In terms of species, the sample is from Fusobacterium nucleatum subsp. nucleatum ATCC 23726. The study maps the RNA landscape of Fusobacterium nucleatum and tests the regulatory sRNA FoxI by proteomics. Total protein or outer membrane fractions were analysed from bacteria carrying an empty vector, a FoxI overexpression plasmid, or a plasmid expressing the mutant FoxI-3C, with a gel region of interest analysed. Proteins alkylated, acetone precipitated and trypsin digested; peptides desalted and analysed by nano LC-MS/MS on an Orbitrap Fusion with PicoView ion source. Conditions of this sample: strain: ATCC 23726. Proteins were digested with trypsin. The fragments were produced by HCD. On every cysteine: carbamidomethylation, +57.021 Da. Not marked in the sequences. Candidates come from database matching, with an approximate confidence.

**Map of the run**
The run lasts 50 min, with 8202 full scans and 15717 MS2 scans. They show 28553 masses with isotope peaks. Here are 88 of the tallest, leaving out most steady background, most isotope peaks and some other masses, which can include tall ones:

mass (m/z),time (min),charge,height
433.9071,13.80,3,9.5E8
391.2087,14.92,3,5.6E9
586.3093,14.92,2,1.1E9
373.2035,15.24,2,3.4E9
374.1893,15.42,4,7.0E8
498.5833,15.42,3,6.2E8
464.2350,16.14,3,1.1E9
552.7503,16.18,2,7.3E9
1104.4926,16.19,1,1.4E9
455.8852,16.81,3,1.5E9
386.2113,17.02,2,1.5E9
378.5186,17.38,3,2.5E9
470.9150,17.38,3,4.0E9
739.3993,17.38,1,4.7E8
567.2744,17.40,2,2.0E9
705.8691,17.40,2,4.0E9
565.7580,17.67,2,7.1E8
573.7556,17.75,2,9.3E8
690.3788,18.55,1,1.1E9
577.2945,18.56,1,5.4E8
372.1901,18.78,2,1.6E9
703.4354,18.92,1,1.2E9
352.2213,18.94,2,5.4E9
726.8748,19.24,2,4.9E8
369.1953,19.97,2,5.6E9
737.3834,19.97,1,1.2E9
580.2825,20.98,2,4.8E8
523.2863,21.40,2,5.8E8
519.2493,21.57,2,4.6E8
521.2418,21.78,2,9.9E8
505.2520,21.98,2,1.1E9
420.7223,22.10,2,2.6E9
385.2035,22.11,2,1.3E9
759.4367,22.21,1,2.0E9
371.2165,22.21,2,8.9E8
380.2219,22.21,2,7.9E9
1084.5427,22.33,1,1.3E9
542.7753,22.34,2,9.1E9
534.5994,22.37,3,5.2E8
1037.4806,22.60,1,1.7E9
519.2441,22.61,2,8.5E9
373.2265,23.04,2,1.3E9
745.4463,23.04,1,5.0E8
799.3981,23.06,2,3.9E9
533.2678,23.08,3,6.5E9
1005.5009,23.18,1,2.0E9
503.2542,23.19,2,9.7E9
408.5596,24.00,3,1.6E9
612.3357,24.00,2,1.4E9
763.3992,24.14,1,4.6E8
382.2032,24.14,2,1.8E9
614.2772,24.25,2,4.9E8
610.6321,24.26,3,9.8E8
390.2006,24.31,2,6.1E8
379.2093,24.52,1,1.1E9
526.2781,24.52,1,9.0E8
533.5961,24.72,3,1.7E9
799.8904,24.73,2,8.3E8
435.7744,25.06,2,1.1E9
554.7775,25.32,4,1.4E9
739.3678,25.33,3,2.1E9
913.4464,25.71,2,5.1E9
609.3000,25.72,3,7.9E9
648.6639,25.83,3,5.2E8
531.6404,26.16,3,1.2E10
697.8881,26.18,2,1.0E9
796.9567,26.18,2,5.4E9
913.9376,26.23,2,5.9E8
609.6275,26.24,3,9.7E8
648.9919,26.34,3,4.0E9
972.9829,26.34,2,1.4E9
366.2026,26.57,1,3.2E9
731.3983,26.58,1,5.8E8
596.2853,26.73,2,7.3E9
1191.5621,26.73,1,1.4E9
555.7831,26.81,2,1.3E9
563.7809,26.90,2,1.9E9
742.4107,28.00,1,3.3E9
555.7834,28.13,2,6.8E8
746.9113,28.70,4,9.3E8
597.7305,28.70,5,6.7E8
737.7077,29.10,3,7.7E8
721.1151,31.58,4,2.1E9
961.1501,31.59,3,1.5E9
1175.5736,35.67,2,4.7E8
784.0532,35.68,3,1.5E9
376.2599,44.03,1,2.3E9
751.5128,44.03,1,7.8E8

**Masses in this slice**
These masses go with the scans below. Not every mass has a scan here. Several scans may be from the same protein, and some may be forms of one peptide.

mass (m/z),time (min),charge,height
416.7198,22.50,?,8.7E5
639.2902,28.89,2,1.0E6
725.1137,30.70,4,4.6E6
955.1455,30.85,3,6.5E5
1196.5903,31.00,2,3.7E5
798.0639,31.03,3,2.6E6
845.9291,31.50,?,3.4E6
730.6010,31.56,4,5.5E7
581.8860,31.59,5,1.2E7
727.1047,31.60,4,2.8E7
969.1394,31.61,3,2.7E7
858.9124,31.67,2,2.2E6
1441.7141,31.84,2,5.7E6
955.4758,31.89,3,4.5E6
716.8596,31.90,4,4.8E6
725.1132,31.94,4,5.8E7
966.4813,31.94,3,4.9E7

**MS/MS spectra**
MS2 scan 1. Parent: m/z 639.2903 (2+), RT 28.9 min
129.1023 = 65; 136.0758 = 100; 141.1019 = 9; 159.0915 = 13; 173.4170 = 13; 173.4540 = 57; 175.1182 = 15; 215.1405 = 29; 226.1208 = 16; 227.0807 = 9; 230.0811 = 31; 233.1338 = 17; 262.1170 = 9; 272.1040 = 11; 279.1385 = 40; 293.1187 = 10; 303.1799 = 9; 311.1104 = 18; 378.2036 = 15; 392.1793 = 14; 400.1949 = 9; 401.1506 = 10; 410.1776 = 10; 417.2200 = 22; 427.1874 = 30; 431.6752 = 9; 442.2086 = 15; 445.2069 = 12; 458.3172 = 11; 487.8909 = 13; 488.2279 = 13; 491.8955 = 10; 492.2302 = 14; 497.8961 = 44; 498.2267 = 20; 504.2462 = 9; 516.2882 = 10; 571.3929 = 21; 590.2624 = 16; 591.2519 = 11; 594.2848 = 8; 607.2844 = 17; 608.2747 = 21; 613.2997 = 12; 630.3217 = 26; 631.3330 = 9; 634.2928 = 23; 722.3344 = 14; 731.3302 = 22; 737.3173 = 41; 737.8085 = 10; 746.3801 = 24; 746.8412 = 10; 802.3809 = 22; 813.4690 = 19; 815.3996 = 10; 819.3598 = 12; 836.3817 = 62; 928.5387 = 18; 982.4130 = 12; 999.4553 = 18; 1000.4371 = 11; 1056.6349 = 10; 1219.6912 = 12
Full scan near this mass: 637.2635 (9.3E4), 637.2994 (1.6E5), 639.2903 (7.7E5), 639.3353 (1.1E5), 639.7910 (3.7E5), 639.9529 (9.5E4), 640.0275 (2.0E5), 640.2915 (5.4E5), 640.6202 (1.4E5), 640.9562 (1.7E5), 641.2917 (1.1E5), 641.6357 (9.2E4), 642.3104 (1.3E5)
Ranking:
1. DSNKYEVYM[+15.9949]L	99%
Protein: Major outer membrane protein (HMPREF0397_1003, D5RCR8)
Interpreted peaks:
129.1023 = 65 (unassigned); 136.0758 = 100 (immonium Y); 141.1019 = 9 (unassigned); 159.0915 = 13 (unassigned); 173.4170 = 13 (unassigned); 173.4540 = 57 (unassigned); 175.1182 = 15 (unassigned); 215.1405 = 29 (y2-CH4SO); 226.1208 = 16 (unassigned); 227.0807 = 9 (unassigned); 230.0811 = 31 (unassigned); 233.1338 = 17 (unassigned); 262.1170 = 9 (unassigned); 272.1040 = 11 (unassigned); 279.1385 = 40 (y2); 293.1187 = 10 (unassigned); 303.1799 = 9 (unassigned); 311.1104 = 18 (unassigned); 378.2036 = 15 (y3-CH4SO); 392.1793 = 14 (unassigned); 400.1949 = 9 (unassigned); 401.1506 = 10 (unassigned); 410.1776 = 10 (b7-NH3++); 417.2200 = 22 (unassigned); 427.1874 = 30 (b4-H2O); 431.6752 = 9 (unassigned); 442.2086 = 15 (y3); 445.2069 = 12 (b4); 458.3172 = 11 (unassigned); 487.8909 = 13 (unassigned); 488.2279 = 13 (unassigned); 491.8955 = 10 (unassigned); 492.2302 = 14 (unassigned); 497.8961 = 44 (unassigned); 498.2267 = 20 (unassigned); 504.2462 = 9 (unassigned); 516.2882 = 10 (unassigned); 571.3929 = 21 (unassigned); 590.2624 = 16 (b5-H2O); 591.2519 = 11 (b5-NH3); 594.2848 = 8 (unassigned); 607.2844 = 17 (unassigned); 608.2747 = 21 (b5); 613.2997 = 12 (unassigned); 630.3217 = 26 (unassigned); 631.3330 = 9 (unassigned); 634.2928 = 23 (unassigned); 722.3344 = 14 (unassigned); 731.3302 = 22 (unassigned); 737.3173 = 41 (b6); 737.8085 = 10 (unassigned); 746.3801 = 24 (unassigned); 746.8412 = 10 (unassigned); 802.3809 = 22 (unassigned); 813.4690 = 19 (unassigned); 815.3996 = 10 (unassigned); 819.3598 = 12 (b7-NH3); 836.3817 = 62 (b7); 928.5387 = 18 (unassigned); 982.4130 = 12 (b8-NH3); 999.4553 = 18 (b8); 1000.4371 = 11 (unassigned); 1056.6349 = 10 (unassigned); 1219.6912 = 12 (unassigned)

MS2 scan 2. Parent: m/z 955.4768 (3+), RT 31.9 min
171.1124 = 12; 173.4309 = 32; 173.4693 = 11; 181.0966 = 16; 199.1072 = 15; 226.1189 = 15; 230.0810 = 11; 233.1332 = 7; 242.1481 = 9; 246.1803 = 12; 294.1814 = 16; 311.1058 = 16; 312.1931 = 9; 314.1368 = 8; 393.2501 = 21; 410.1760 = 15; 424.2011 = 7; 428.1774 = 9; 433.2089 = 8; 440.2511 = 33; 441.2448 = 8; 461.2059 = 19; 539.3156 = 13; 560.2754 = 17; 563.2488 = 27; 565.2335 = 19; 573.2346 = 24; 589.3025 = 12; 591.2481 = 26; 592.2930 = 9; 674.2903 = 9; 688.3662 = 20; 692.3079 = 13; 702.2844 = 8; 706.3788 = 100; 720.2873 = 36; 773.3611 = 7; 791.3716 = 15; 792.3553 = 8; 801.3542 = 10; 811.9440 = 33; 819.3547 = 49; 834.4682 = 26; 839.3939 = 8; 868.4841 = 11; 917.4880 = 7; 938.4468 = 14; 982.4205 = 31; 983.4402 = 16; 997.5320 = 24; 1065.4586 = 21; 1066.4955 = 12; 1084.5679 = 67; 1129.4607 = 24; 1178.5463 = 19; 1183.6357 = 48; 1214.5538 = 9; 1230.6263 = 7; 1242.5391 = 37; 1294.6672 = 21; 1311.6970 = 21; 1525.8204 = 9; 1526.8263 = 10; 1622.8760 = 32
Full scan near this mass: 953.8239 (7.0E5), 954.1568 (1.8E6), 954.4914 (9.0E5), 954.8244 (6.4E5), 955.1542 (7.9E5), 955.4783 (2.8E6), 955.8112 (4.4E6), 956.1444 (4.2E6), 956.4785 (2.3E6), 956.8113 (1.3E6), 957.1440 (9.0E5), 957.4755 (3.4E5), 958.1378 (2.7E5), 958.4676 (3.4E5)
Ranking:
1. DSN[-17.0265]KYEVYM[+15.9949]LPTLQVSYKPTDFVK	70%
Protein: Major outer membrane protein (HMPREF0397_1003, D5RCR8), if the peptide is right
Interpreted peaks:
171.1124 = 12 (int(PT-CO)); 173.4309 = 32 (unassigned); 173.4693 = 11 (unassigned); 181.0966 = 16 (int(PT-H2O)); 199.1072 = 15 (int(PT)); 226.1189 = 15 (int(N[-17.0265]K)); 230.0810 = 11 (unassigned); 233.1332 = 7 (unassigned); 242.1481 = 9 (int(LQ)); 246.1803 = 12 (y2); 294.1814 = 16 (int(LPT-H2O)); 311.1058 = 16 (int(YM[+15.9949])); 312.1931 = 9 (int(LPT)); 314.1368 = 8 (int(PTD)); 393.2501 = 21 (y3); 410.1760 = 15 (b7++); 424.2011 = 7 (unassigned); 428.1774 = 9 (b4); 433.2089 = 8 (unassigned); 440.2511 = 33 (int(PTLQ)); 441.2448 = 8 (unassigned); 461.2059 = 19 (int(PTDF)); 539.3156 = 13 (int(PTLQV)); 560.2754 = 17 (int(PTDFV)); 563.2488 = 27 (a5); 565.2335 = 19 (b9++); 573.2346 = 24 (b5-H2O); 589.3025 = 12 (unassigned); 591.2481 = 26 (b5); 592.2930 = 9 (y5-NH3); 674.2903 = 9 (unassigned); 688.3662 = 20 (y6-H2O); 692.3079 = 13 (unassigned); 702.2844 = 8 (b6-H2O); 706.3788 = 100 (y6); 720.2873 = 36 (b6); 773.3611 = 7 (unassigned); 791.3716 = 15 (unassigned); 792.3553 = 8 (unassigned); 801.3542 = 10 (b7-H2O); 811.9440 = 33 (y14++); 819.3547 = 49 (b7); 834.4682 = 26 (y7); 839.3939 = 8 (unassigned); 868.4841 = 11 (y15++); 917.4880 = 7 (unassigned); 938.4468 = 14 (unassigned); 982.4205 = 31 (b8); 983.4402 = 16 (unassigned); 997.5320 = 24 (y8); 1065.4586 = 21 (b9-CH4SO); 1066.4955 = 12 (unassigned); 1084.5679 = 67 (y9); 1129.4607 = 24 (b9); 1178.5463 = 19 (unassigned); 1183.6357 = 48 (y10); 1214.5538 = 9 (unassigned); 1230.6263 = 7 (unassigned); 1242.5391 = 37 (b10); 1294.6672 = 21 (y11-NH3); 1311.6970 = 21 (y11); 1525.8204 = 9 (y13); 1526.8263 = 10 (y13 13C); 1622.8760 = 32 (y14)

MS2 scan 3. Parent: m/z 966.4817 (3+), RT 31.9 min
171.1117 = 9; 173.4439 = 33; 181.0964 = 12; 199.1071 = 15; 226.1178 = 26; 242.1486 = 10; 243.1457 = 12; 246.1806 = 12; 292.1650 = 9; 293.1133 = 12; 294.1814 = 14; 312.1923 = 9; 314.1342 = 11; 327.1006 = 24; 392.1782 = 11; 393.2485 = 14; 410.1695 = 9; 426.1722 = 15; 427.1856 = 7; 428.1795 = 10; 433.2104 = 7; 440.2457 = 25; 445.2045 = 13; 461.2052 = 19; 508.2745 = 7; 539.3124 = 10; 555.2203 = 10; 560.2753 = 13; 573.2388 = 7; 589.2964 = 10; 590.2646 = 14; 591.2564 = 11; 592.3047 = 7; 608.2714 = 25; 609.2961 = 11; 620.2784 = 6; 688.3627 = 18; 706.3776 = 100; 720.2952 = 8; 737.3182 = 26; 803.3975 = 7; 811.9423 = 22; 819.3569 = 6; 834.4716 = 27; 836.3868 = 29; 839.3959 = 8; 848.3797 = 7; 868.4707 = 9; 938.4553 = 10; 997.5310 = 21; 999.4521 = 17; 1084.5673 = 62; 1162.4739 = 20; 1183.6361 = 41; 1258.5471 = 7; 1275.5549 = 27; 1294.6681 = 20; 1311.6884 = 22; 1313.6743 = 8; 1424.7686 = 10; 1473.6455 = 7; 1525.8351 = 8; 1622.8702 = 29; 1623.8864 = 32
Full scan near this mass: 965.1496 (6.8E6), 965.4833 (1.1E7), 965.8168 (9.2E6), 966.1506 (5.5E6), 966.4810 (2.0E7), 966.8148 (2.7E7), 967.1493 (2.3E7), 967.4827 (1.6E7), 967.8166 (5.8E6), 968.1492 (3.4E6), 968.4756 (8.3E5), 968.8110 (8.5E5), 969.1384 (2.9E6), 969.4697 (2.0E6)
Compared with scan 1, this peptide measures about 1619.86 Da heavier. Shared peaks include that scan's b4, b5, b6, b7 and b8.
Ranking:
1. DSNKYEVYM[+31.9898]LPTLQVSYKPTDFVK	90%
Protein: Major outer membrane protein (HMPREF0397_1003, D5RCR8)
Interpreted peaks:
171.1117 = 9 (int(PT-CO)); 173.4439 = 33 (unassigned); 181.0964 = 12 (int(PT-H2O)); 199.1071 = 15 (int(PT)); 226.1178 = 26 (unassigned); 242.1486 = 10 (int(LQ)); 243.1457 = 12 (int(NK)); 246.1806 = 12 (y2); 292.1650 = 9 (int(KY)); 293.1133 = 12 (int(YE)); 294.1814 = 14 (int(LPT-H2O)); 312.1923 = 9 (int(LPT)); 314.1342 = 11 (int(PTD)); 327.1006 = 24 (int(YM[+31.9898])); 392.1782 = 11 (int(YEV)); 393.2485 = 14 (y3); 410.1695 = 9 (unassigned); 426.1722 = 15 (int(VYM[+31.9898])); 427.1856 = 7 (b4-H2O); 428.1795 = 10 (b4-NH3); 433.2104 = 7 (unassigned); 440.2457 = 25 (unassigned); 445.2045 = 13 (b4); 461.2052 = 19 (int(PTDF)); 508.2745 = 7 (y4); 539.3124 = 10 (unassigned); 555.2203 = 10 (unassigned); 560.2753 = 13 (int(PTDFV)); 573.2388 = 7 (unassigned); 589.2964 = 10 (unassigned); 590.2646 = 14 (b5-H2O); 591.2564 = 11 (unassigned); 592.3047 = 7 (y5-NH3); 608.2714 = 25 (b5); 609.2961 = 11 (unassigned); 620.2784 = 6 (unassigned); 688.3627 = 18 (y6-H2O); 706.3776 = 100 (y6); 720.2952 = 8 (b6-NH3); 737.3182 = 26 (b6); 803.3975 = 7 (unassigned); 811.9423 = 22 (y14++); 819.3569 = 6 (b7-NH3); 834.4716 = 27 (y7); 836.3868 = 29 (b7); 839.3959 = 8 (unassigned); 848.3797 = 7 (unassigned); 868.4707 = 9 (y15++); 938.4553 = 10 (unassigned); 997.5310 = 21 (y8); 999.4521 = 17 (b8); 1084.5673 = 62 (y9); 1162.4739 = 20 (b9); 1183.6361 = 41 (y10); 1258.5471 = 7 (b10-NH3); 1275.5549 = 27 (b10); 1294.6681 = 20 (y11-NH3); 1311.6884 = 22 (y11); 1313.6743 = 8 (unassigned); 1424.7686 = 10 (y12); 1473.6455 = 7 (b12); 1525.8351 = 8 (y13); 1622.8702 = 29 (y14); 1623.8864 = 32 (y14 13C)

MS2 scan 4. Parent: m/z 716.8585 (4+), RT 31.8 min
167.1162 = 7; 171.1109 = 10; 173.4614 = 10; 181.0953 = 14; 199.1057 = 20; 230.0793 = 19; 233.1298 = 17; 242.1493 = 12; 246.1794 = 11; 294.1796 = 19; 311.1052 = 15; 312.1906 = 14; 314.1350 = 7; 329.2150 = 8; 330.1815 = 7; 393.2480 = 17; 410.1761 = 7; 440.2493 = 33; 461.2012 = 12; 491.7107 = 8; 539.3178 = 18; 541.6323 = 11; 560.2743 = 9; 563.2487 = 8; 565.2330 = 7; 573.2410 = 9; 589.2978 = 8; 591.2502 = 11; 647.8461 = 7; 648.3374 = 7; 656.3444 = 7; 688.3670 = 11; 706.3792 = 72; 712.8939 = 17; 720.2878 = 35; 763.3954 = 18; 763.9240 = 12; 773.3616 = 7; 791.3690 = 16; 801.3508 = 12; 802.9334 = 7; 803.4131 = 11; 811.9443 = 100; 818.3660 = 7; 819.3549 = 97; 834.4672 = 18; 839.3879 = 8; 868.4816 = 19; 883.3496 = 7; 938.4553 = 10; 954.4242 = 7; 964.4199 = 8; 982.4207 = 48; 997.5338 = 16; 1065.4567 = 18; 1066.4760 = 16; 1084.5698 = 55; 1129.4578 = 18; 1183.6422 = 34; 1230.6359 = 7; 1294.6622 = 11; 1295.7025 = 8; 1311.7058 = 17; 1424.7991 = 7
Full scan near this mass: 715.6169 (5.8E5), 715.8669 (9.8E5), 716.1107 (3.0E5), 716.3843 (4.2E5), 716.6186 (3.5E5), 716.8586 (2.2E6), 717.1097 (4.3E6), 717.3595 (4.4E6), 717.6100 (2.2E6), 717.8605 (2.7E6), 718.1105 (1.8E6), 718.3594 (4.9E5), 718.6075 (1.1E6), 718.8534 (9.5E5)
Against scan 3, the neutral mass is about 33.02 Da lighter. Shared peaks include scan 3's y7, y8, y9, y10, y11, y12, y14++ and y15++. Shifted by that mass: scan 3's b9 to 1129.4578.
Ranking:
1. DSN[-17.0265]KYEVYM[+15.9949]LPTLQVSYKPTDFVK	70%
Protein: Major outer membrane protein (HMPREF0397_1003, D5RCR8), if the peptide is right
Interpreted peaks:
167.1162 = 7 (unassigned); 171.1109 = 10 (unassigned); 173.4614 = 10 (unassigned); 181.0953 = 14 (unassigned); 199.1057 = 20 (unassigned); 230.0793 = 19 (unassigned); 233.1298 = 17 (unassigned); 242.1493 = 12 (int(LQ)); 246.1794 = 11 (y2); 294.1796 = 19 (int(LPT-H2O)); 311.1052 = 15 (int(YM[+15.9949])); 312.1906 = 14 (int(LPT)); 314.1350 = 7 (int(PTD)); 329.2150 = 8 (unassigned); 330.1815 = 7 (unassigned); 393.2480 = 17 (y3); 410.1761 = 7 (b7++); 440.2493 = 33 (int(PTLQ)); 461.2012 = 12 (int(PTDF)); 491.7107 = 8 (b8++); 539.3178 = 18 (int(PTLQV)); 541.6323 = 11 (y14+++); 560.2743 = 9 (int(PTDFV)); 563.2487 = 8 (a5); 565.2330 = 7 (b9++); 573.2410 = 9 (b5-H2O); 589.2978 = 8 (unassigned); 591.2502 = 11 (b5); 647.8461 = 7 (y11-NH3++); 648.3374 = 7 (unassigned); 656.3444 = 7 (y11++); 688.3670 = 11 (y6-H2O); 706.3792 = 72 (y6); 712.8939 = 17 (y12++); 720.2878 = 35 (b6); 763.3954 = 18 (unassigned); 763.9240 = 12 (unassigned); 773.3616 = 7 (unassigned); 791.3690 = 16 (unassigned); 801.3508 = 12 (b7-H2O); 802.9334 = 7 (y14-H2O++); 803.4131 = 11 (unassigned); 811.9443 = 100 (y14++); 818.3660 = 7 (unassigned); 819.3549 = 97 (b7); 834.4672 = 18 (y7); 839.3879 = 8 (unassigned); 868.4816 = 19 (y15++); 883.3496 = 7 (unassigned); 938.4553 = 10 (unassigned); 954.4242 = 7 (a8); 964.4199 = 8 (b8-H2O); 982.4207 = 48 (b8); 997.5338 = 16 (y8); 1065.4567 = 18 (b9-CH4SO); 1066.4760 = 16 (unassigned); 1084.5698 = 55 (y9); 1129.4578 = 18 (b9); 1183.6422 = 34 (y10); 1230.6359 = 7 (unassigned); 1294.6622 = 11 (y11-NH3); 1295.7025 = 8 (unassigned); 1311.7058 = 17 (y11); 1424.7991 = 7 (y12)

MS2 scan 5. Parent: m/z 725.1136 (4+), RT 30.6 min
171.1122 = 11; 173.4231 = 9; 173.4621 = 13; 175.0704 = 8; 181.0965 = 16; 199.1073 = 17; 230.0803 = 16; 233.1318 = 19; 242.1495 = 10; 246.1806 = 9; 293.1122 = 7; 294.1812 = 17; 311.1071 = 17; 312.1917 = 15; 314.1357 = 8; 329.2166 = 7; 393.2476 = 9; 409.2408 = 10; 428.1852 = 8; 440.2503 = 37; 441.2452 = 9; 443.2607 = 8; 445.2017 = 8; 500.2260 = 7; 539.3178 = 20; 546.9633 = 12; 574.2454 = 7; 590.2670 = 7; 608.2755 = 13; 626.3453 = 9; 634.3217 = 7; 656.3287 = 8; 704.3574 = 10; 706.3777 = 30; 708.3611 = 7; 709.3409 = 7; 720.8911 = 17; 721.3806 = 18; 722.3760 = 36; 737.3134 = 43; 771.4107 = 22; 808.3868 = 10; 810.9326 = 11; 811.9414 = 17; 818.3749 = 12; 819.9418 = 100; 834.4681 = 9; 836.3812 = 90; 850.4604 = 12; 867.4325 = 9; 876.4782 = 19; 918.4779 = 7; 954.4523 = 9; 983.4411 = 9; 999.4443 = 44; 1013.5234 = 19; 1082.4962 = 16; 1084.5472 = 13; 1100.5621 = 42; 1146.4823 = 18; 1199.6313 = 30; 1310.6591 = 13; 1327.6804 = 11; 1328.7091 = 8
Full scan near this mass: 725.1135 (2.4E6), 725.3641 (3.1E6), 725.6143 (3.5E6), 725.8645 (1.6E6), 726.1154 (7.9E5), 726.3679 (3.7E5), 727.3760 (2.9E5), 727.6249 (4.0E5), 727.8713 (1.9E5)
Against scan 1, the neutral mass is about 1619.86 Da heavier. Shared peaks include scan 1's b4, b5, b6, b7 and b8.
Ranking:
1. DSNKYEVYM[+15.9949]LPTLQVSYKP[+15.9949]TDFVK	70%
Protein: Major outer membrane protein (HMPREF0397_1003, D5RCR8), if the peptide is right
Interpreted peaks:
171.1122 = 11 (int(PT-CO)); 173.4231 = 9 (unassigned); 173.4621 = 13 (unassigned); 175.0704 = 8 (a2); 181.0965 = 16 (int(PT-H2O)); 199.1073 = 17 (int(PT)); 230.0803 = 16 (unassigned); 233.1318 = 19 (unassigned); 242.1495 = 10 (int(LQ)); 246.1806 = 9 (y2); 293.1122 = 7 (int(YE)); 294.1812 = 17 (int(LPT-H2O)); 311.1071 = 17 (int(YM[+15.9949])); 312.1917 = 15 (int(LPT)); 314.1357 = 8 (unassigned); 329.2166 = 7 (unassigned); 393.2476 = 9 (y3); 409.2408 = 10 (unassigned); 428.1852 = 8 (b4-NH3); 440.2503 = 37 (int(PTLQ)); 441.2452 = 9 (unassigned); 443.2607 = 8 (unassigned); 445.2017 = 8 (b4); 500.2260 = 7 (b8++); 539.3178 = 20 (int(PTLQV)); 546.9633 = 12 (y14+++); 574.2454 = 7 (unassigned); 590.2670 = 7 (b5-H2O); 608.2755 = 13 (b5); 626.3453 = 9 (unassigned); 634.3217 = 7 (unassigned); 656.3287 = 8 (unassigned); 704.3574 = 10 (y6-H2O); 706.3777 = 30 (unassigned); 708.3611 = 7 (unassigned); 709.3409 = 7 (unassigned); 720.8911 = 17 (y12++); 721.3806 = 18 (unassigned); 722.3760 = 36 (y6); 737.3134 = 43 (b6); 771.4107 = 22 (y13++); 808.3868 = 10 (a7); 810.9326 = 11 (y14-H2O++); 811.9414 = 17 (unassigned); 818.3749 = 12 (b7-H2O); 819.9418 = 100 (y14++); 834.4681 = 9 (unassigned); 836.3812 = 90 (b7); 850.4604 = 12 (y7); 867.4325 = 9 (unassigned); 876.4782 = 19 (y15++); 918.4779 = 7 (unassigned); 954.4523 = 9 (unassigned); 983.4411 = 9 (unassigned); 999.4443 = 44 (b8); 1013.5234 = 19 (y8); 1082.4962 = 16 (unassigned); 1084.5472 = 13 (unassigned); 1100.5621 = 42 (y9); 1146.4823 = 18 (b9); 1199.6313 = 30 (y10); 1310.6591 = 13 (y11-NH3); 1327.6804 = 11 (y11); 1328.7091 = 8 (unassigned)

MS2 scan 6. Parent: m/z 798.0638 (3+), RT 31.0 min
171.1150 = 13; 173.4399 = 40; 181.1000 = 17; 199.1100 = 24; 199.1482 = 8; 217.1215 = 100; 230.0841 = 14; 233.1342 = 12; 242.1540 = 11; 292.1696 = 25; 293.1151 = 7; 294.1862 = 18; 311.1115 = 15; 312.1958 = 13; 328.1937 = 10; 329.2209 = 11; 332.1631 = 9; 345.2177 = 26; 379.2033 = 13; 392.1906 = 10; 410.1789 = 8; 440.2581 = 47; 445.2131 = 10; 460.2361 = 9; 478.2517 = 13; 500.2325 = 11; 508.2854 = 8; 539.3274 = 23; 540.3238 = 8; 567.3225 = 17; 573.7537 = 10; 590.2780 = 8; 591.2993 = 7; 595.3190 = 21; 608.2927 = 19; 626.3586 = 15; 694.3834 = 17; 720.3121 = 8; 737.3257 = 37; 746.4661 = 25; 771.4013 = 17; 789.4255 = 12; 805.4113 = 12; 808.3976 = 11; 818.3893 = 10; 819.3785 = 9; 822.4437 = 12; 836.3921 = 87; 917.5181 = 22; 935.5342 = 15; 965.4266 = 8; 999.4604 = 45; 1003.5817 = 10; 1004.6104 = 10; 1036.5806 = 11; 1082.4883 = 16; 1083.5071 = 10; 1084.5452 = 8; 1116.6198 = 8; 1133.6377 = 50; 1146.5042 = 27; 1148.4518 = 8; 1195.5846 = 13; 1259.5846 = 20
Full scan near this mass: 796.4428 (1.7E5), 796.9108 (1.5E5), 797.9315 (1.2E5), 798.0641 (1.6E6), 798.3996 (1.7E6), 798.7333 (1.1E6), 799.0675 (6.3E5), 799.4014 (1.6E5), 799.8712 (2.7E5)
Relative to scan 1, the neutral mass is about 1114.60 Da heavier. The peaks in common include scan 1's b4, b6, b7 and b8.
Ranking:
1. DSNKYEVYM[+15.9949]LPTLQVSYKPT	99%
Protein: Major outer membrane protein (HMPREF0397_1003, D5RCR8)
Interpreted peaks:
171.1150 = 13 (unassigned); 173.4399 = 40 (unassigned); 181.1000 = 17 (unassigned); 199.1100 = 24 (y2-H2O); 199.1482 = 8 (unassigned); 217.1215 = 100 (y2); 230.0841 = 14 (unassigned); 233.1342 = 12 (unassigned); 242.1540 = 11 (int(LQ)); 292.1696 = 25 (int(KY)); 293.1151 = 7 (int(YE)); 294.1862 = 18 (int(LPT-H2O)); 311.1115 = 15 (int(YM[+15.9949])); 312.1958 = 13 (int(LPT)); 328.1937 = 10 (y3-NH3); 329.2209 = 11 (unassigned); 332.1631 = 9 (unassigned); 345.2177 = 26 (y3); 379.2033 = 13 (int(SYK)); 392.1906 = 10 (int(YEV)); 410.1789 = 8 (int(VYM[+15.9949])); 440.2581 = 47 (int(PTLQ)); 445.2131 = 10 (b4); 460.2361 = 9 (unassigned); 478.2517 = 13 (unassigned); 500.2325 = 11 (b8++); 508.2854 = 8 (y4); 539.3274 = 23 (int(PTLQV)); 540.3238 = 8 (unassigned); 567.3225 = 17 (y10++); 573.7537 = 10 (b9++); 590.2780 = 8 (unassigned); 591.2993 = 7 (unassigned); 595.3190 = 21 (y5); 608.2927 = 19 (unassigned); 626.3586 = 15 (int(PTLQVS)); 694.3834 = 17 (y6); 720.3121 = 8 (unassigned); 737.3257 = 37 (b6); 746.4661 = 25 (unassigned); 771.4013 = 17 (unassigned); 789.4255 = 12 (unassigned); 805.4113 = 12 (y7-NH3); 808.3976 = 11 (a7); 818.3893 = 10 (b7-H2O); 819.3785 = 9 (unassigned); 822.4437 = 12 (y7); 836.3921 = 87 (b7); 917.5181 = 22 (y8-H2O); 935.5342 = 15 (y8); 965.4266 = 8 (unassigned); 999.4604 = 45 (b8); 1003.5817 = 10 (unassigned); 1004.6104 = 10 (unassigned); 1036.5806 = 11 (y9); 1082.4883 = 16 (b9-CH4SO); 1083.5071 = 10 (unassigned); 1084.5452 = 8 (unassigned); 1116.6198 = 8 (y10-NH3); 1133.6377 = 50 (y10); 1146.5042 = 27 (b9); 1148.4518 = 8 (unassigned); 1195.5846 = 13 (b10-CH4SO); 1259.5846 = 20 (b10)

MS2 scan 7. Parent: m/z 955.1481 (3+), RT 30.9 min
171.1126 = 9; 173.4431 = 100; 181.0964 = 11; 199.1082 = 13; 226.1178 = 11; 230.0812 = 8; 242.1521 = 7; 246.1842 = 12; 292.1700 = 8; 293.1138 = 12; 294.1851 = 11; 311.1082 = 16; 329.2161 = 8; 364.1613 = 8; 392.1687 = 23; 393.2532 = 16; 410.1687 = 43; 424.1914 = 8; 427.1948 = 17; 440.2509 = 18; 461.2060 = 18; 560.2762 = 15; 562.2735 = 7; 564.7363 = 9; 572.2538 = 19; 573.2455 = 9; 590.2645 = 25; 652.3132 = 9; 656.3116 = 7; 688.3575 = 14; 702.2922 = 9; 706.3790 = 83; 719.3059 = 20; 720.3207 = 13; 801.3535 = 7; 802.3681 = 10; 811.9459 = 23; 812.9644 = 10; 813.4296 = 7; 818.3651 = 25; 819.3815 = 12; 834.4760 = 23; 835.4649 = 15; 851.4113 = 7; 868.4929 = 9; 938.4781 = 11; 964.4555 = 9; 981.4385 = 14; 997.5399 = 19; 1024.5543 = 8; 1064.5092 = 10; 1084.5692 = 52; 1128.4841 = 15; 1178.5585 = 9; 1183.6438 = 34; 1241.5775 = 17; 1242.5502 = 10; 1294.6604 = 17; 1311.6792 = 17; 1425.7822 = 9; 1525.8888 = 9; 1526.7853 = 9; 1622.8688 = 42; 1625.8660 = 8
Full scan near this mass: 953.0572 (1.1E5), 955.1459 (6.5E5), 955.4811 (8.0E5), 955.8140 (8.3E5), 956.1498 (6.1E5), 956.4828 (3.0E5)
Against scan 3, this peptide measures about 34.00 Da lighter. Shared peaks include that scan's y6, y7, y8, y9, y10, y11, y14 and y14++. Moved by the same mass: scan 3's b9 to 1128.4841.
Ranking:
1. D[-18.0106]SNKYEVYM[+15.9949]LPTLQVSYKPTDFVK	70%
2. DS[-18.0106]NKYEVYM[+15.9949]LPTLQVSYKPTDFVK	15%
Protein: Major outer membrane protein (HMPREF0397_1003, D5RCR8)
Interpreted peaks for the first candidate:
171.1126 = 9 (int(PT-CO)); 173.4431 = 100 (unassigned); 181.0964 = 11 (int(PT-H2O)); 199.1082 = 13 (int(PT)); 226.1178 = 11 (unassigned); 230.0812 = 8 (unassigned); 242.1521 = 7 (int(LQ)); 246.1842 = 12 (y2); 292.1700 = 8 (unassigned); 293.1138 = 12 (int(YE)); 294.1851 = 11 (unassigned); 311.1082 = 16 (int(YM[+15.9949])); 329.2161 = 8 (unassigned); 364.1613 = 8 (unassigned); 392.1687 = 23 (unassigned); 393.2532 = 16 (y3); 410.1687 = 43 (b4-NH3); 424.1914 = 8 (int(YM[+15.9949]L)); 427.1948 = 17 (b4); 440.2509 = 18 (int(PTLQ)); 461.2060 = 18 (int(PTDF)); 560.2762 = 15 (int(PTDFV)); 562.2735 = 7 (unassigned); 564.7363 = 9 (b9++); 572.2538 = 19 (b5-H2O); 573.2455 = 9 (unassigned); 590.2645 = 25 (b5); 652.3132 = 9 (unassigned); 656.3116 = 7 (unassigned); 688.3575 = 14 (y6-H2O); 702.2922 = 9 (unassigned); 706.3790 = 83 (y6); 719.3059 = 20 (b6); 720.3207 = 13 (b12++); 801.3535 = 7 (b7-NH3); 802.3681 = 10 (unassigned); 811.9459 = 23 (y14++); 812.9644 = 10 (unassigned); 813.4296 = 7 (unassigned); 818.3651 = 25 (b7); 819.3815 = 12 (unassigned); 834.4760 = 23 (y7); 835.4649 = 15 (unassigned); 851.4113 = 7 (unassigned); 868.4929 = 9 (y15++); 938.4781 = 11 (unassigned); 964.4555 = 9 (unassigned); 981.4385 = 14 (b8); 997.5399 = 19 (y8); 1024.5543 = 8 (unassigned); 1064.5092 = 10 (unassigned); 1084.5692 = 52 (y9); 1128.4841 = 15 (b9); 1178.5585 = 9 (b20++); 1183.6438 = 34 (y10); 1241.5775 = 17 (unassigned); 1242.5502 = 10 (unassigned); 1294.6604 = 17 (y11-NH3); 1311.6792 = 17 (y11); 1425.7822 = 9 (unassigned); 1525.8888 = 9 (unassigned); 1526.7853 = 9 (unassigned); 1622.8688 = 42 (y14); 1625.8660 = 8 (unassigned)

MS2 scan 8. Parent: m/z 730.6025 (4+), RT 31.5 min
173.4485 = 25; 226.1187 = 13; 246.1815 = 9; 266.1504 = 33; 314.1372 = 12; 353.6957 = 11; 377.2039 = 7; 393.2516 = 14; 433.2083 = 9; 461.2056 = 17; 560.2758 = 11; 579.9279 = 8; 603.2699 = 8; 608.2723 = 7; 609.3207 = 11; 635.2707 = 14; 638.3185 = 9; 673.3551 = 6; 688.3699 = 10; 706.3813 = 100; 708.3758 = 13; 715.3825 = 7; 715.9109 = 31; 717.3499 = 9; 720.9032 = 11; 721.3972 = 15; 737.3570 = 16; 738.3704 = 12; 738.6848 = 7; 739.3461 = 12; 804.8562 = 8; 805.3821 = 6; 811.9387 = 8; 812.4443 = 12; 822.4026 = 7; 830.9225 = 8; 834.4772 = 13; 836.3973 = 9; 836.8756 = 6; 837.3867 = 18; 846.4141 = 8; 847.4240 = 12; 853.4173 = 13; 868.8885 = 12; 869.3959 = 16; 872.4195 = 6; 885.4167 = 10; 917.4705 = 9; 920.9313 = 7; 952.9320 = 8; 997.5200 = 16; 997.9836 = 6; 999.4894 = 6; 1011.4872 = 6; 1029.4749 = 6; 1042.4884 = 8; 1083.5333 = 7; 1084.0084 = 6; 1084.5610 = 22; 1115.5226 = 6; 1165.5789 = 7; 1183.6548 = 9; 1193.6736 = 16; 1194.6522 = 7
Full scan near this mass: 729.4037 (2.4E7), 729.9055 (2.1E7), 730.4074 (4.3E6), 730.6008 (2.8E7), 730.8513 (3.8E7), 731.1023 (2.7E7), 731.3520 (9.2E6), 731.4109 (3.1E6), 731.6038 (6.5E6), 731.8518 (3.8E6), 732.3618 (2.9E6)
Ranking:
1. DSNKYEVYM[+15.9949]LPTLQVSYKPTDFVK + a potassium ion in place of a proton (+37.956 Da) (site open)	40%
Protein: Major outer membrane protein (HMPREF0397_1003, D5RCR8), if the peptide is right
Interpreted peaks:
173.4485 = 25 (unassigned); 226.1187 = 13 (unassigned); 246.1815 = 9 (y2); 266.1504 = 33 (unassigned); 314.1372 = 12 (int(PTD)); 353.6957 = 11 (y6++); 377.2039 = 7 (unassigned); 393.2516 = 14 (y3); 433.2083 = 9 (unassigned); 461.2056 = 17 (int(PTDF)); 560.2758 = 11 (int(PTDFV)); 579.9279 = 8 (unassigned); 603.2699 = 8 (unassigned); 608.2723 = 7 (b5); 609.3207 = 11 (y5); 635.2707 = 14 (unassigned); 638.3185 = 9 (unassigned); 673.3551 = 6 (unassigned); 688.3699 = 10 (y6-H2O); 706.3813 = 100 (y6); 708.3758 = 13 (unassigned); 715.3825 = 7 (unassigned); 715.9109 = 31 (unassigned); 717.3499 = 9 (unassigned); 720.9032 = 11 (unassigned); 721.3972 = 15 (unassigned); 737.3570 = 16 (unassigned); 738.3704 = 12 (unassigned); 738.6848 = 7 (b18+++); 739.3461 = 12 (unassigned); 804.8562 = 8 (b13++); 805.3821 = 6 (unassigned); 811.9387 = 8 (y14++); 812.4443 = 12 (y14++ 13C); 822.4026 = 7 (unassigned); 830.9225 = 8 (unassigned); 834.4772 = 13 (y7); 836.3973 = 9 (unassigned); 836.8756 = 6 (unassigned); 837.3867 = 18 (unassigned); 846.4141 = 8 (unassigned); 847.4240 = 12 (unassigned); 853.4173 = 13 (unassigned); 868.8885 = 12 (b14++); 869.3959 = 16 (b14++ 13C); 872.4195 = 6 (unassigned); 885.4167 = 10 (unassigned); 917.4705 = 9 (unassigned); 920.9313 = 7 (unassigned); 952.9320 = 8 (b16-H2O++); 997.5200 = 16 (y8); 997.9836 = 6 (unassigned); 999.4894 = 6 (unassigned); 1011.4872 = 6 (unassigned); 1029.4749 = 6 (unassigned); 1042.4884 = 8 (unassigned); 1083.5333 = 7 (unassigned); 1084.0084 = 6 (unassigned); 1084.5610 = 22 (y9); 1115.5226 = 6 (unassigned); 1165.5789 = 7 (unassigned); 1183.6548 = 9 (y10); 1193.6736 = 16 (unassigned); 1194.6522 = 7 (unassigned)

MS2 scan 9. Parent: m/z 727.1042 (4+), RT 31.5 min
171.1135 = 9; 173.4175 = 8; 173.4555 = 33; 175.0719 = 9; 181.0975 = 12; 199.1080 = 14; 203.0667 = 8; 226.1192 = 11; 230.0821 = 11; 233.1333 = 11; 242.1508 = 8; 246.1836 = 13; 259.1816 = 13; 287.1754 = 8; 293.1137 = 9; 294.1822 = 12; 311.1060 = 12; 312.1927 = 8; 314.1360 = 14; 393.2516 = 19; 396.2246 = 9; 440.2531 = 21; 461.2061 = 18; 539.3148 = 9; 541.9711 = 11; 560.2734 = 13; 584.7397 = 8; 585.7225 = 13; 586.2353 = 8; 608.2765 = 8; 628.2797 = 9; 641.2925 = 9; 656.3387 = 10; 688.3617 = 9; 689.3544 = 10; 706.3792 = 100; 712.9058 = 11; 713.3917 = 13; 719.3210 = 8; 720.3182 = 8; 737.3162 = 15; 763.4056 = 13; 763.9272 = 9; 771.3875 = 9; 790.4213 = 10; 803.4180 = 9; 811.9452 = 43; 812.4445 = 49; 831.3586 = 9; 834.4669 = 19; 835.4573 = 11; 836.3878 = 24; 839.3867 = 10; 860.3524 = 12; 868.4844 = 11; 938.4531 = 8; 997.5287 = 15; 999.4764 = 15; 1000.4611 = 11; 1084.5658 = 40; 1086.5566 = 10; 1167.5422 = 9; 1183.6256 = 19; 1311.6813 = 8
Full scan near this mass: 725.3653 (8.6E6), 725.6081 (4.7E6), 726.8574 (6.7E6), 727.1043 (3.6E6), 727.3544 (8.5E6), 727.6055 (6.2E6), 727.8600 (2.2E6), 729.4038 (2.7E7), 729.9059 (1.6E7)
Against scan 3, this peptide measures about 7.96 Da heavier. The peaks in common include that scan's y6, y7, y8, y9, y10, y11, y14++ and y15++.
Ranking:
1. DSNKYEVYM[+15.9949]LPTLQVSYKPTDFVK + an aluminium ion in place of three protons (+23.958 Da) (site open)	90%
Protein: Major outer membrane protein (HMPREF0397_1003, D5RCR8)
Interpreted peaks:
171.1135 = 9 (int(PT-CO)); 173.4175 = 8 (unassigned); 173.4555 = 33 (unassigned); 175.0719 = 9 (a2); 181.0975 = 12 (int(PT-H2O)); 199.1080 = 14 (int(PT)); 203.0667 = 8 (b2); 226.1192 = 11 (unassigned); 230.0821 = 11 (unassigned); 233.1333 = 11 (unassigned); 242.1508 = 8 (int(LQ)); 246.1836 = 13 (y2); 259.1816 = 13 (unassigned); 287.1754 = 8 (unassigned); 293.1137 = 9 (unassigned); 294.1822 = 12 (int(LPT-H2O)); 311.1060 = 12 (int(YM[+15.9949])); 312.1927 = 8 (int(LPT)); 314.1360 = 14 (int(PTD)); 393.2516 = 19 (y3); 396.2246 = 9 (unassigned); 440.2531 = 21 (int(PTLQ)); 461.2061 = 18 (int(PTDF)); 539.3148 = 9 (unassigned); 541.9711 = 11 (unassigned); 560.2734 = 13 (int(PTDFV)); 584.7397 = 8 (unassigned); 585.7225 = 13 (b9++); 586.2353 = 8 (unassigned); 608.2765 = 8 (b5); 628.2797 = 9 (unassigned); 641.2925 = 9 (unassigned); 656.3387 = 10 (y11++); 688.3617 = 9 (y6-H2O); 689.3544 = 10 (y6-NH3); 706.3792 = 100 (y6); 712.9058 = 11 (y12++); 713.3917 = 13 (unassigned); 719.3210 = 8 (unassigned); 720.3182 = 8 (unassigned); 737.3162 = 15 (unassigned); 763.4056 = 13 (y13++); 763.9272 = 9 (unassigned); 771.3875 = 9 (unassigned); 790.4213 = 10 (unassigned); 803.4180 = 9 (y14-NH3++); 811.9452 = 43 (y14++); 812.4445 = 49 (y14++ 13C); 831.3586 = 9 (unassigned); 834.4669 = 19 (y7); 835.4573 = 11 (unassigned); 836.3878 = 24 (unassigned); 839.3867 = 10 (unassigned); 860.3524 = 12 (b7); 868.4844 = 11 (y15++); 938.4531 = 8 (unassigned); 997.5287 = 15 (y8); 999.4764 = 15 (unassigned); 1000.4611 = 11 (unassigned); 1084.5658 = 40 (y9); 1086.5566 = 10 (unassigned); 1167.5422 = 9 (unassigned); 1183.6256 = 19 (y10); 1311.6813 = 8 (y11)

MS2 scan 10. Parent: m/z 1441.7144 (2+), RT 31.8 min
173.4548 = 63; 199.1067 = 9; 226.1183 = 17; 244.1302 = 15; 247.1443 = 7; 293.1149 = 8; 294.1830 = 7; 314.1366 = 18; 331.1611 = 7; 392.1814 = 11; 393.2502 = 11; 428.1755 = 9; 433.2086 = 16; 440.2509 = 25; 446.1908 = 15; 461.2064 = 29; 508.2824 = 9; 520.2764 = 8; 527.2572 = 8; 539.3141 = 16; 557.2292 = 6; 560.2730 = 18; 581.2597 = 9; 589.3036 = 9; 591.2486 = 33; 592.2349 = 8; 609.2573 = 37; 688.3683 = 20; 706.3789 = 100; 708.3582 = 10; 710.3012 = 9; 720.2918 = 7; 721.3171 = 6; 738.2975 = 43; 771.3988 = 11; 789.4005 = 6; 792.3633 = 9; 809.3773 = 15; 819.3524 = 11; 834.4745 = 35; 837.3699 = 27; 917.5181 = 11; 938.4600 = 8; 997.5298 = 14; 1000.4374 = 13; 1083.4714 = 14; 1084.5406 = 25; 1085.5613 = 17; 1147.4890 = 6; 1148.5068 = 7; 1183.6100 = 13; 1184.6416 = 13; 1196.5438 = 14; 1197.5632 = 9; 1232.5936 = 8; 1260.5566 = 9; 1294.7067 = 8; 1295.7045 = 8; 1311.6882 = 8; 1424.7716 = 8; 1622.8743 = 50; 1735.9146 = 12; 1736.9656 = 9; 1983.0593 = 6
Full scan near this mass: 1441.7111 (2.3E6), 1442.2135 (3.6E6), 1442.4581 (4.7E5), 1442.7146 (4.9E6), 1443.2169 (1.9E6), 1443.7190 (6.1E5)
Against scan 9, this peptide measures about 22.97 Da lighter. Shared peaks include scan 9's y3, y6, y7, y8 and y11. Shifted by that mass: that scan's b7 to 837.3699.
Ranking:
1. DSN[+0.9840]KYEVYM[+15.9949]LPTLQVSYKPTDFVK	95%
Protein: Major outer membrane protein (HMPREF0397_1003, D5RCR8)
Interpreted peaks:
173.4548 = 63 (unassigned); 199.1067 = 9 (int(PT)); 226.1183 = 17 (unassigned); 244.1302 = 15 (int(N[+0.9840]K)); 247.1443 = 7 (int(FV)); 293.1149 = 8 (int(YE)); 294.1830 = 7 (unassigned); 314.1366 = 18 (int(PTD)); 331.1611 = 7 (int(SN[+0.9840]K)); 392.1814 = 11 (int(YEV)); 393.2502 = 11 (y3); 428.1755 = 9 (b4-H2O); 433.2086 = 16 (unassigned); 440.2509 = 25 (int(PTLQ)); 446.1908 = 15 (b4); 461.2064 = 29 (int(PTDF)); 508.2824 = 9 (y4); 520.2764 = 8 (int(KYEV)); 527.2572 = 8 (unassigned); 539.3141 = 16 (unassigned); 557.2292 = 6 (unassigned); 560.2730 = 18 (int(PTDFV)); 581.2597 = 9 (a5); 589.3036 = 9 (unassigned); 591.2486 = 33 (b5-H2O); 592.2349 = 8 (b5-NH3); 609.2573 = 37 (b5); 688.3683 = 20 (y6-H2O); 706.3789 = 100 (y6); 708.3582 = 10 (unassigned); 710.3012 = 9 (a6); 720.2918 = 7 (b6-H2O); 721.3171 = 6 (b12-NH3++); 738.2975 = 43 (b6); 771.3988 = 11 (unassigned); 789.4005 = 6 (unassigned); 792.3633 = 9 (unassigned); 809.3773 = 15 (unassigned); 819.3524 = 11 (b7-H2O); 834.4745 = 35 (y7); 837.3699 = 27 (b7); 917.5181 = 11 (unassigned); 938.4600 = 8 (unassigned); 997.5298 = 14 (y8); 1000.4374 = 13 (b8); 1083.4714 = 14 (b9-CH4SO); 1084.5406 = 25 (unassigned); 1085.5613 = 17 (unassigned); 1147.4890 = 6 (unassigned); 1148.5068 = 7 (unassigned); 1183.6100 = 13 (unassigned); 1184.6416 = 13 (unassigned); 1196.5438 = 14 (b10-CH4SO); 1197.5632 = 9 (unassigned); 1232.5936 = 8 (unassigned); 1260.5566 = 9 (b10); 1294.7067 = 8 (unassigned); 1295.7045 = 8 (unassigned); 1311.6882 = 8 (y11); 1424.7716 = 8 (y12); 1622.8743 = 50 (y14); 1735.9146 = 12 (unassigned); 1736.9656 = 9 (unassigned); 1983.0593 = 6 (unassigned)

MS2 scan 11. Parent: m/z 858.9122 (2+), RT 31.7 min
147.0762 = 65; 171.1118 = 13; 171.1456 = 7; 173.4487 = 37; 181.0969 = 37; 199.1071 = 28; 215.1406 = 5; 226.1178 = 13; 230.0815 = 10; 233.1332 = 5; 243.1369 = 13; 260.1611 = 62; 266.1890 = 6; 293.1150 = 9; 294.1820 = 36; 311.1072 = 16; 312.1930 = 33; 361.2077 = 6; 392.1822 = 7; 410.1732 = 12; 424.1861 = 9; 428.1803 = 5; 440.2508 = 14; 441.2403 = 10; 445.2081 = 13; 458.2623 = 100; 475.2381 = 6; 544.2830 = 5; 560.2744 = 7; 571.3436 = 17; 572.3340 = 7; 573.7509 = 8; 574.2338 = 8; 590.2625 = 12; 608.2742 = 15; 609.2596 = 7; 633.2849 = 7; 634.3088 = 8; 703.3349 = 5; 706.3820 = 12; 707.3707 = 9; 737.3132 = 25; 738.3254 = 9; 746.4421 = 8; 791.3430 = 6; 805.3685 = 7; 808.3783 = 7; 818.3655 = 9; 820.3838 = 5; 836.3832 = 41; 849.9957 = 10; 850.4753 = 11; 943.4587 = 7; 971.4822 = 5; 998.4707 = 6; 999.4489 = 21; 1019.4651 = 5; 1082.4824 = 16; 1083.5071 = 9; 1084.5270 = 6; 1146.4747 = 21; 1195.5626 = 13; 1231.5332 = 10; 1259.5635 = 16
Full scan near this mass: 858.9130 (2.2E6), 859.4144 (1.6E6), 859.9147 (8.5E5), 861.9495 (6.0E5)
Compared with scan 1, this peptide measures about 439.24 Da heavier. Recurring here: that scan's b4, b5, b6, b7 and b8.
Ranking:
1. DSNKYEVYM[+15.9949]LPTLQ	99%
Protein: Major outer membrane protein (HMPREF0397_1003, D5RCR8)
Interpreted peaks:
147.0762 = 65 (y1); 171.1118 = 13 (int(PT-CO)); 171.1456 = 7 (unassigned); 173.4487 = 37 (unassigned); 181.0969 = 37 (int(PT-H2O)); 199.1071 = 28 (int(PT)); 215.1406 = 5 (int(TL)); 226.1178 = 13 (unassigned); 230.0815 = 10 (unassigned); 233.1332 = 5 (unassigned); 243.1369 = 13 (y2-NH3); 260.1611 = 62 (y2); 266.1890 = 6 (unassigned); 293.1150 = 9 (int(YE)); 294.1820 = 36 (int(LPT-H2O)); 311.1072 = 16 (int(YM[+15.9949])); 312.1930 = 33 (int(LPT)); 361.2077 = 6 (y3); 392.1822 = 7 (int(YEV)); 410.1732 = 12 (b7-NH3++); 424.1861 = 9 (unassigned); 428.1803 = 5 (b4-NH3); 440.2508 = 14 (y4-H2O); 441.2403 = 10 (y4-NH3); 445.2081 = 13 (b4); 458.2623 = 100 (y4); 475.2381 = 6 (unassigned); 544.2830 = 5 (unassigned); 560.2744 = 7 (unassigned); 571.3436 = 17 (y5); 572.3340 = 7 (unassigned); 573.7509 = 8 (b9++); 574.2338 = 8 (unassigned); 590.2625 = 12 (b5-H2O); 608.2742 = 15 (b5); 609.2596 = 7 (unassigned); 633.2849 = 7 (unassigned); 634.3088 = 8 (unassigned); 703.3349 = 5 (unassigned); 706.3820 = 12 (unassigned); 707.3707 = 9 (unassigned); 737.3132 = 25 (b6); 738.3254 = 9 (unassigned); 746.4421 = 8 (unassigned); 791.3430 = 6 (unassigned); 805.3685 = 7 (unassigned); 808.3783 = 7 (unassigned); 818.3655 = 9 (b7-H2O); 820.3838 = 5 (unassigned); 836.3832 = 41 (b7); 849.9957 = 10 (unassigned); 850.4753 = 11 (unassigned); 943.4587 = 7 (unassigned); 971.4822 = 5 (unassigned); 998.4707 = 6 (unassigned); 999.4489 = 21 (b8); 1019.4651 = 5 (unassigned); 1082.4824 = 16 (b9-CH4SO); 1083.5071 = 9 (unassigned); 1084.5270 = 6 (unassigned); 1146.4747 = 21 (b9); 1195.5626 = 13 (b10-CH4SO); 1231.5332 = 10 (unassigned); 1259.5635 = 16 (b10)

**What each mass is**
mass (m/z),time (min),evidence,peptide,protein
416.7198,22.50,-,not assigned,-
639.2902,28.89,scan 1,DSNKYEVYM[+15.9949]L,Major outer membrane protein (D5RCR8)
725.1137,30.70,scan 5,DSNKYEVYM[+15.9949]LPTLQVSYKP[+15.9949]TDFVK (uncertain),"Major outer membrane protein (D5RCR8), if the peptide is right"
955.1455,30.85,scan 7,D[-18.0106]SNKYEVYM[+15.9949]LPTLQVSYKPTDFVK (site uncertain),Major outer membrane protein (D5RCR8)
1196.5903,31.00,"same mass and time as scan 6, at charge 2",DSNKYEVYM[+15.9949]LPTLQVSYKPT,Major outer membrane protein (D5RCR8)
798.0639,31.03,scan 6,DSNKYEVYM[+15.9949]LPTLQVSYKPT,Major outer membrane protein (D5RCR8)
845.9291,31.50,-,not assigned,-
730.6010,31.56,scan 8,DSNKYEVYM[+15.9949]LPTLQVSYKPTDFVK with a potassium ion in place of a proton (+37.956 Da) (unlocalised) (only a guess),"Major outer membrane protein (D5RCR8), if the peptide is right"
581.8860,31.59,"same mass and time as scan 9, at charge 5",DSNKYEVYM[+15.9949]LPTLQVSYKPTDFVK + an aluminium ion in place of three protons (+23.958 Da) (site open),Major outer membrane protein (D5RCR8)
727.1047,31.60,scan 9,DSNKYEVYM[+15.9949]LPTLQVSYKPTDFVK + an aluminium ion in place of three protons (+23.958 Da) (site open),Major outer membrane protein (D5RCR8)
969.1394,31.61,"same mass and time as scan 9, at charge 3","DSNKYEVYM[+15.9949]LPTLQVSYKPTDFVK, carrying an aluminium ion in place of three protons (+23.958 Da) at an undetermined site",Major outer membrane protein (D5RCR8)
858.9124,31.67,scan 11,DSNKYEVYM[+15.9949]LPTLQ,Major outer membrane protein (D5RCR8)
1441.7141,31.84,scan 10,DSN[+0.9840]KYEVYM[+15.9949]LPTLQVSYKPTDFVK,Major outer membrane protein (D5RCR8)
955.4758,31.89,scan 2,DSN[-17.0265]KYEVYM[+15.9949]LPTLQVSYKPTDFVK (uncertain),"Major outer membrane protein (D5RCR8), if the peptide is right"
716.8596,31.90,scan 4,DSN[-17.0265]KYEVYM[+15.9949]LPTLQVSYKPTDFVK (uncertain),"Major outer membrane protein (D5RCR8), if the peptide is right"
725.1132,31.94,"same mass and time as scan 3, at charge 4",DSNKYEVYM[+31.9898]LPTLQVSYKPTDFVK,Major outer membrane protein (D5RCR8)
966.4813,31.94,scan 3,DSNKYEVYM[+31.9898]LPTLQVSYKPTDFVK,Major outer membrane protein (D5RCR8)

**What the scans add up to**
- Scans 1, 3, 6, 7, 9, 10 and 11: 4 peptides of Major outer membrane protein (HMPREF0397_1003, D5RCR8). These scans cover residues 308-331 of its 368 residues. Scans 2, 4, 5 and 8 may belong here too.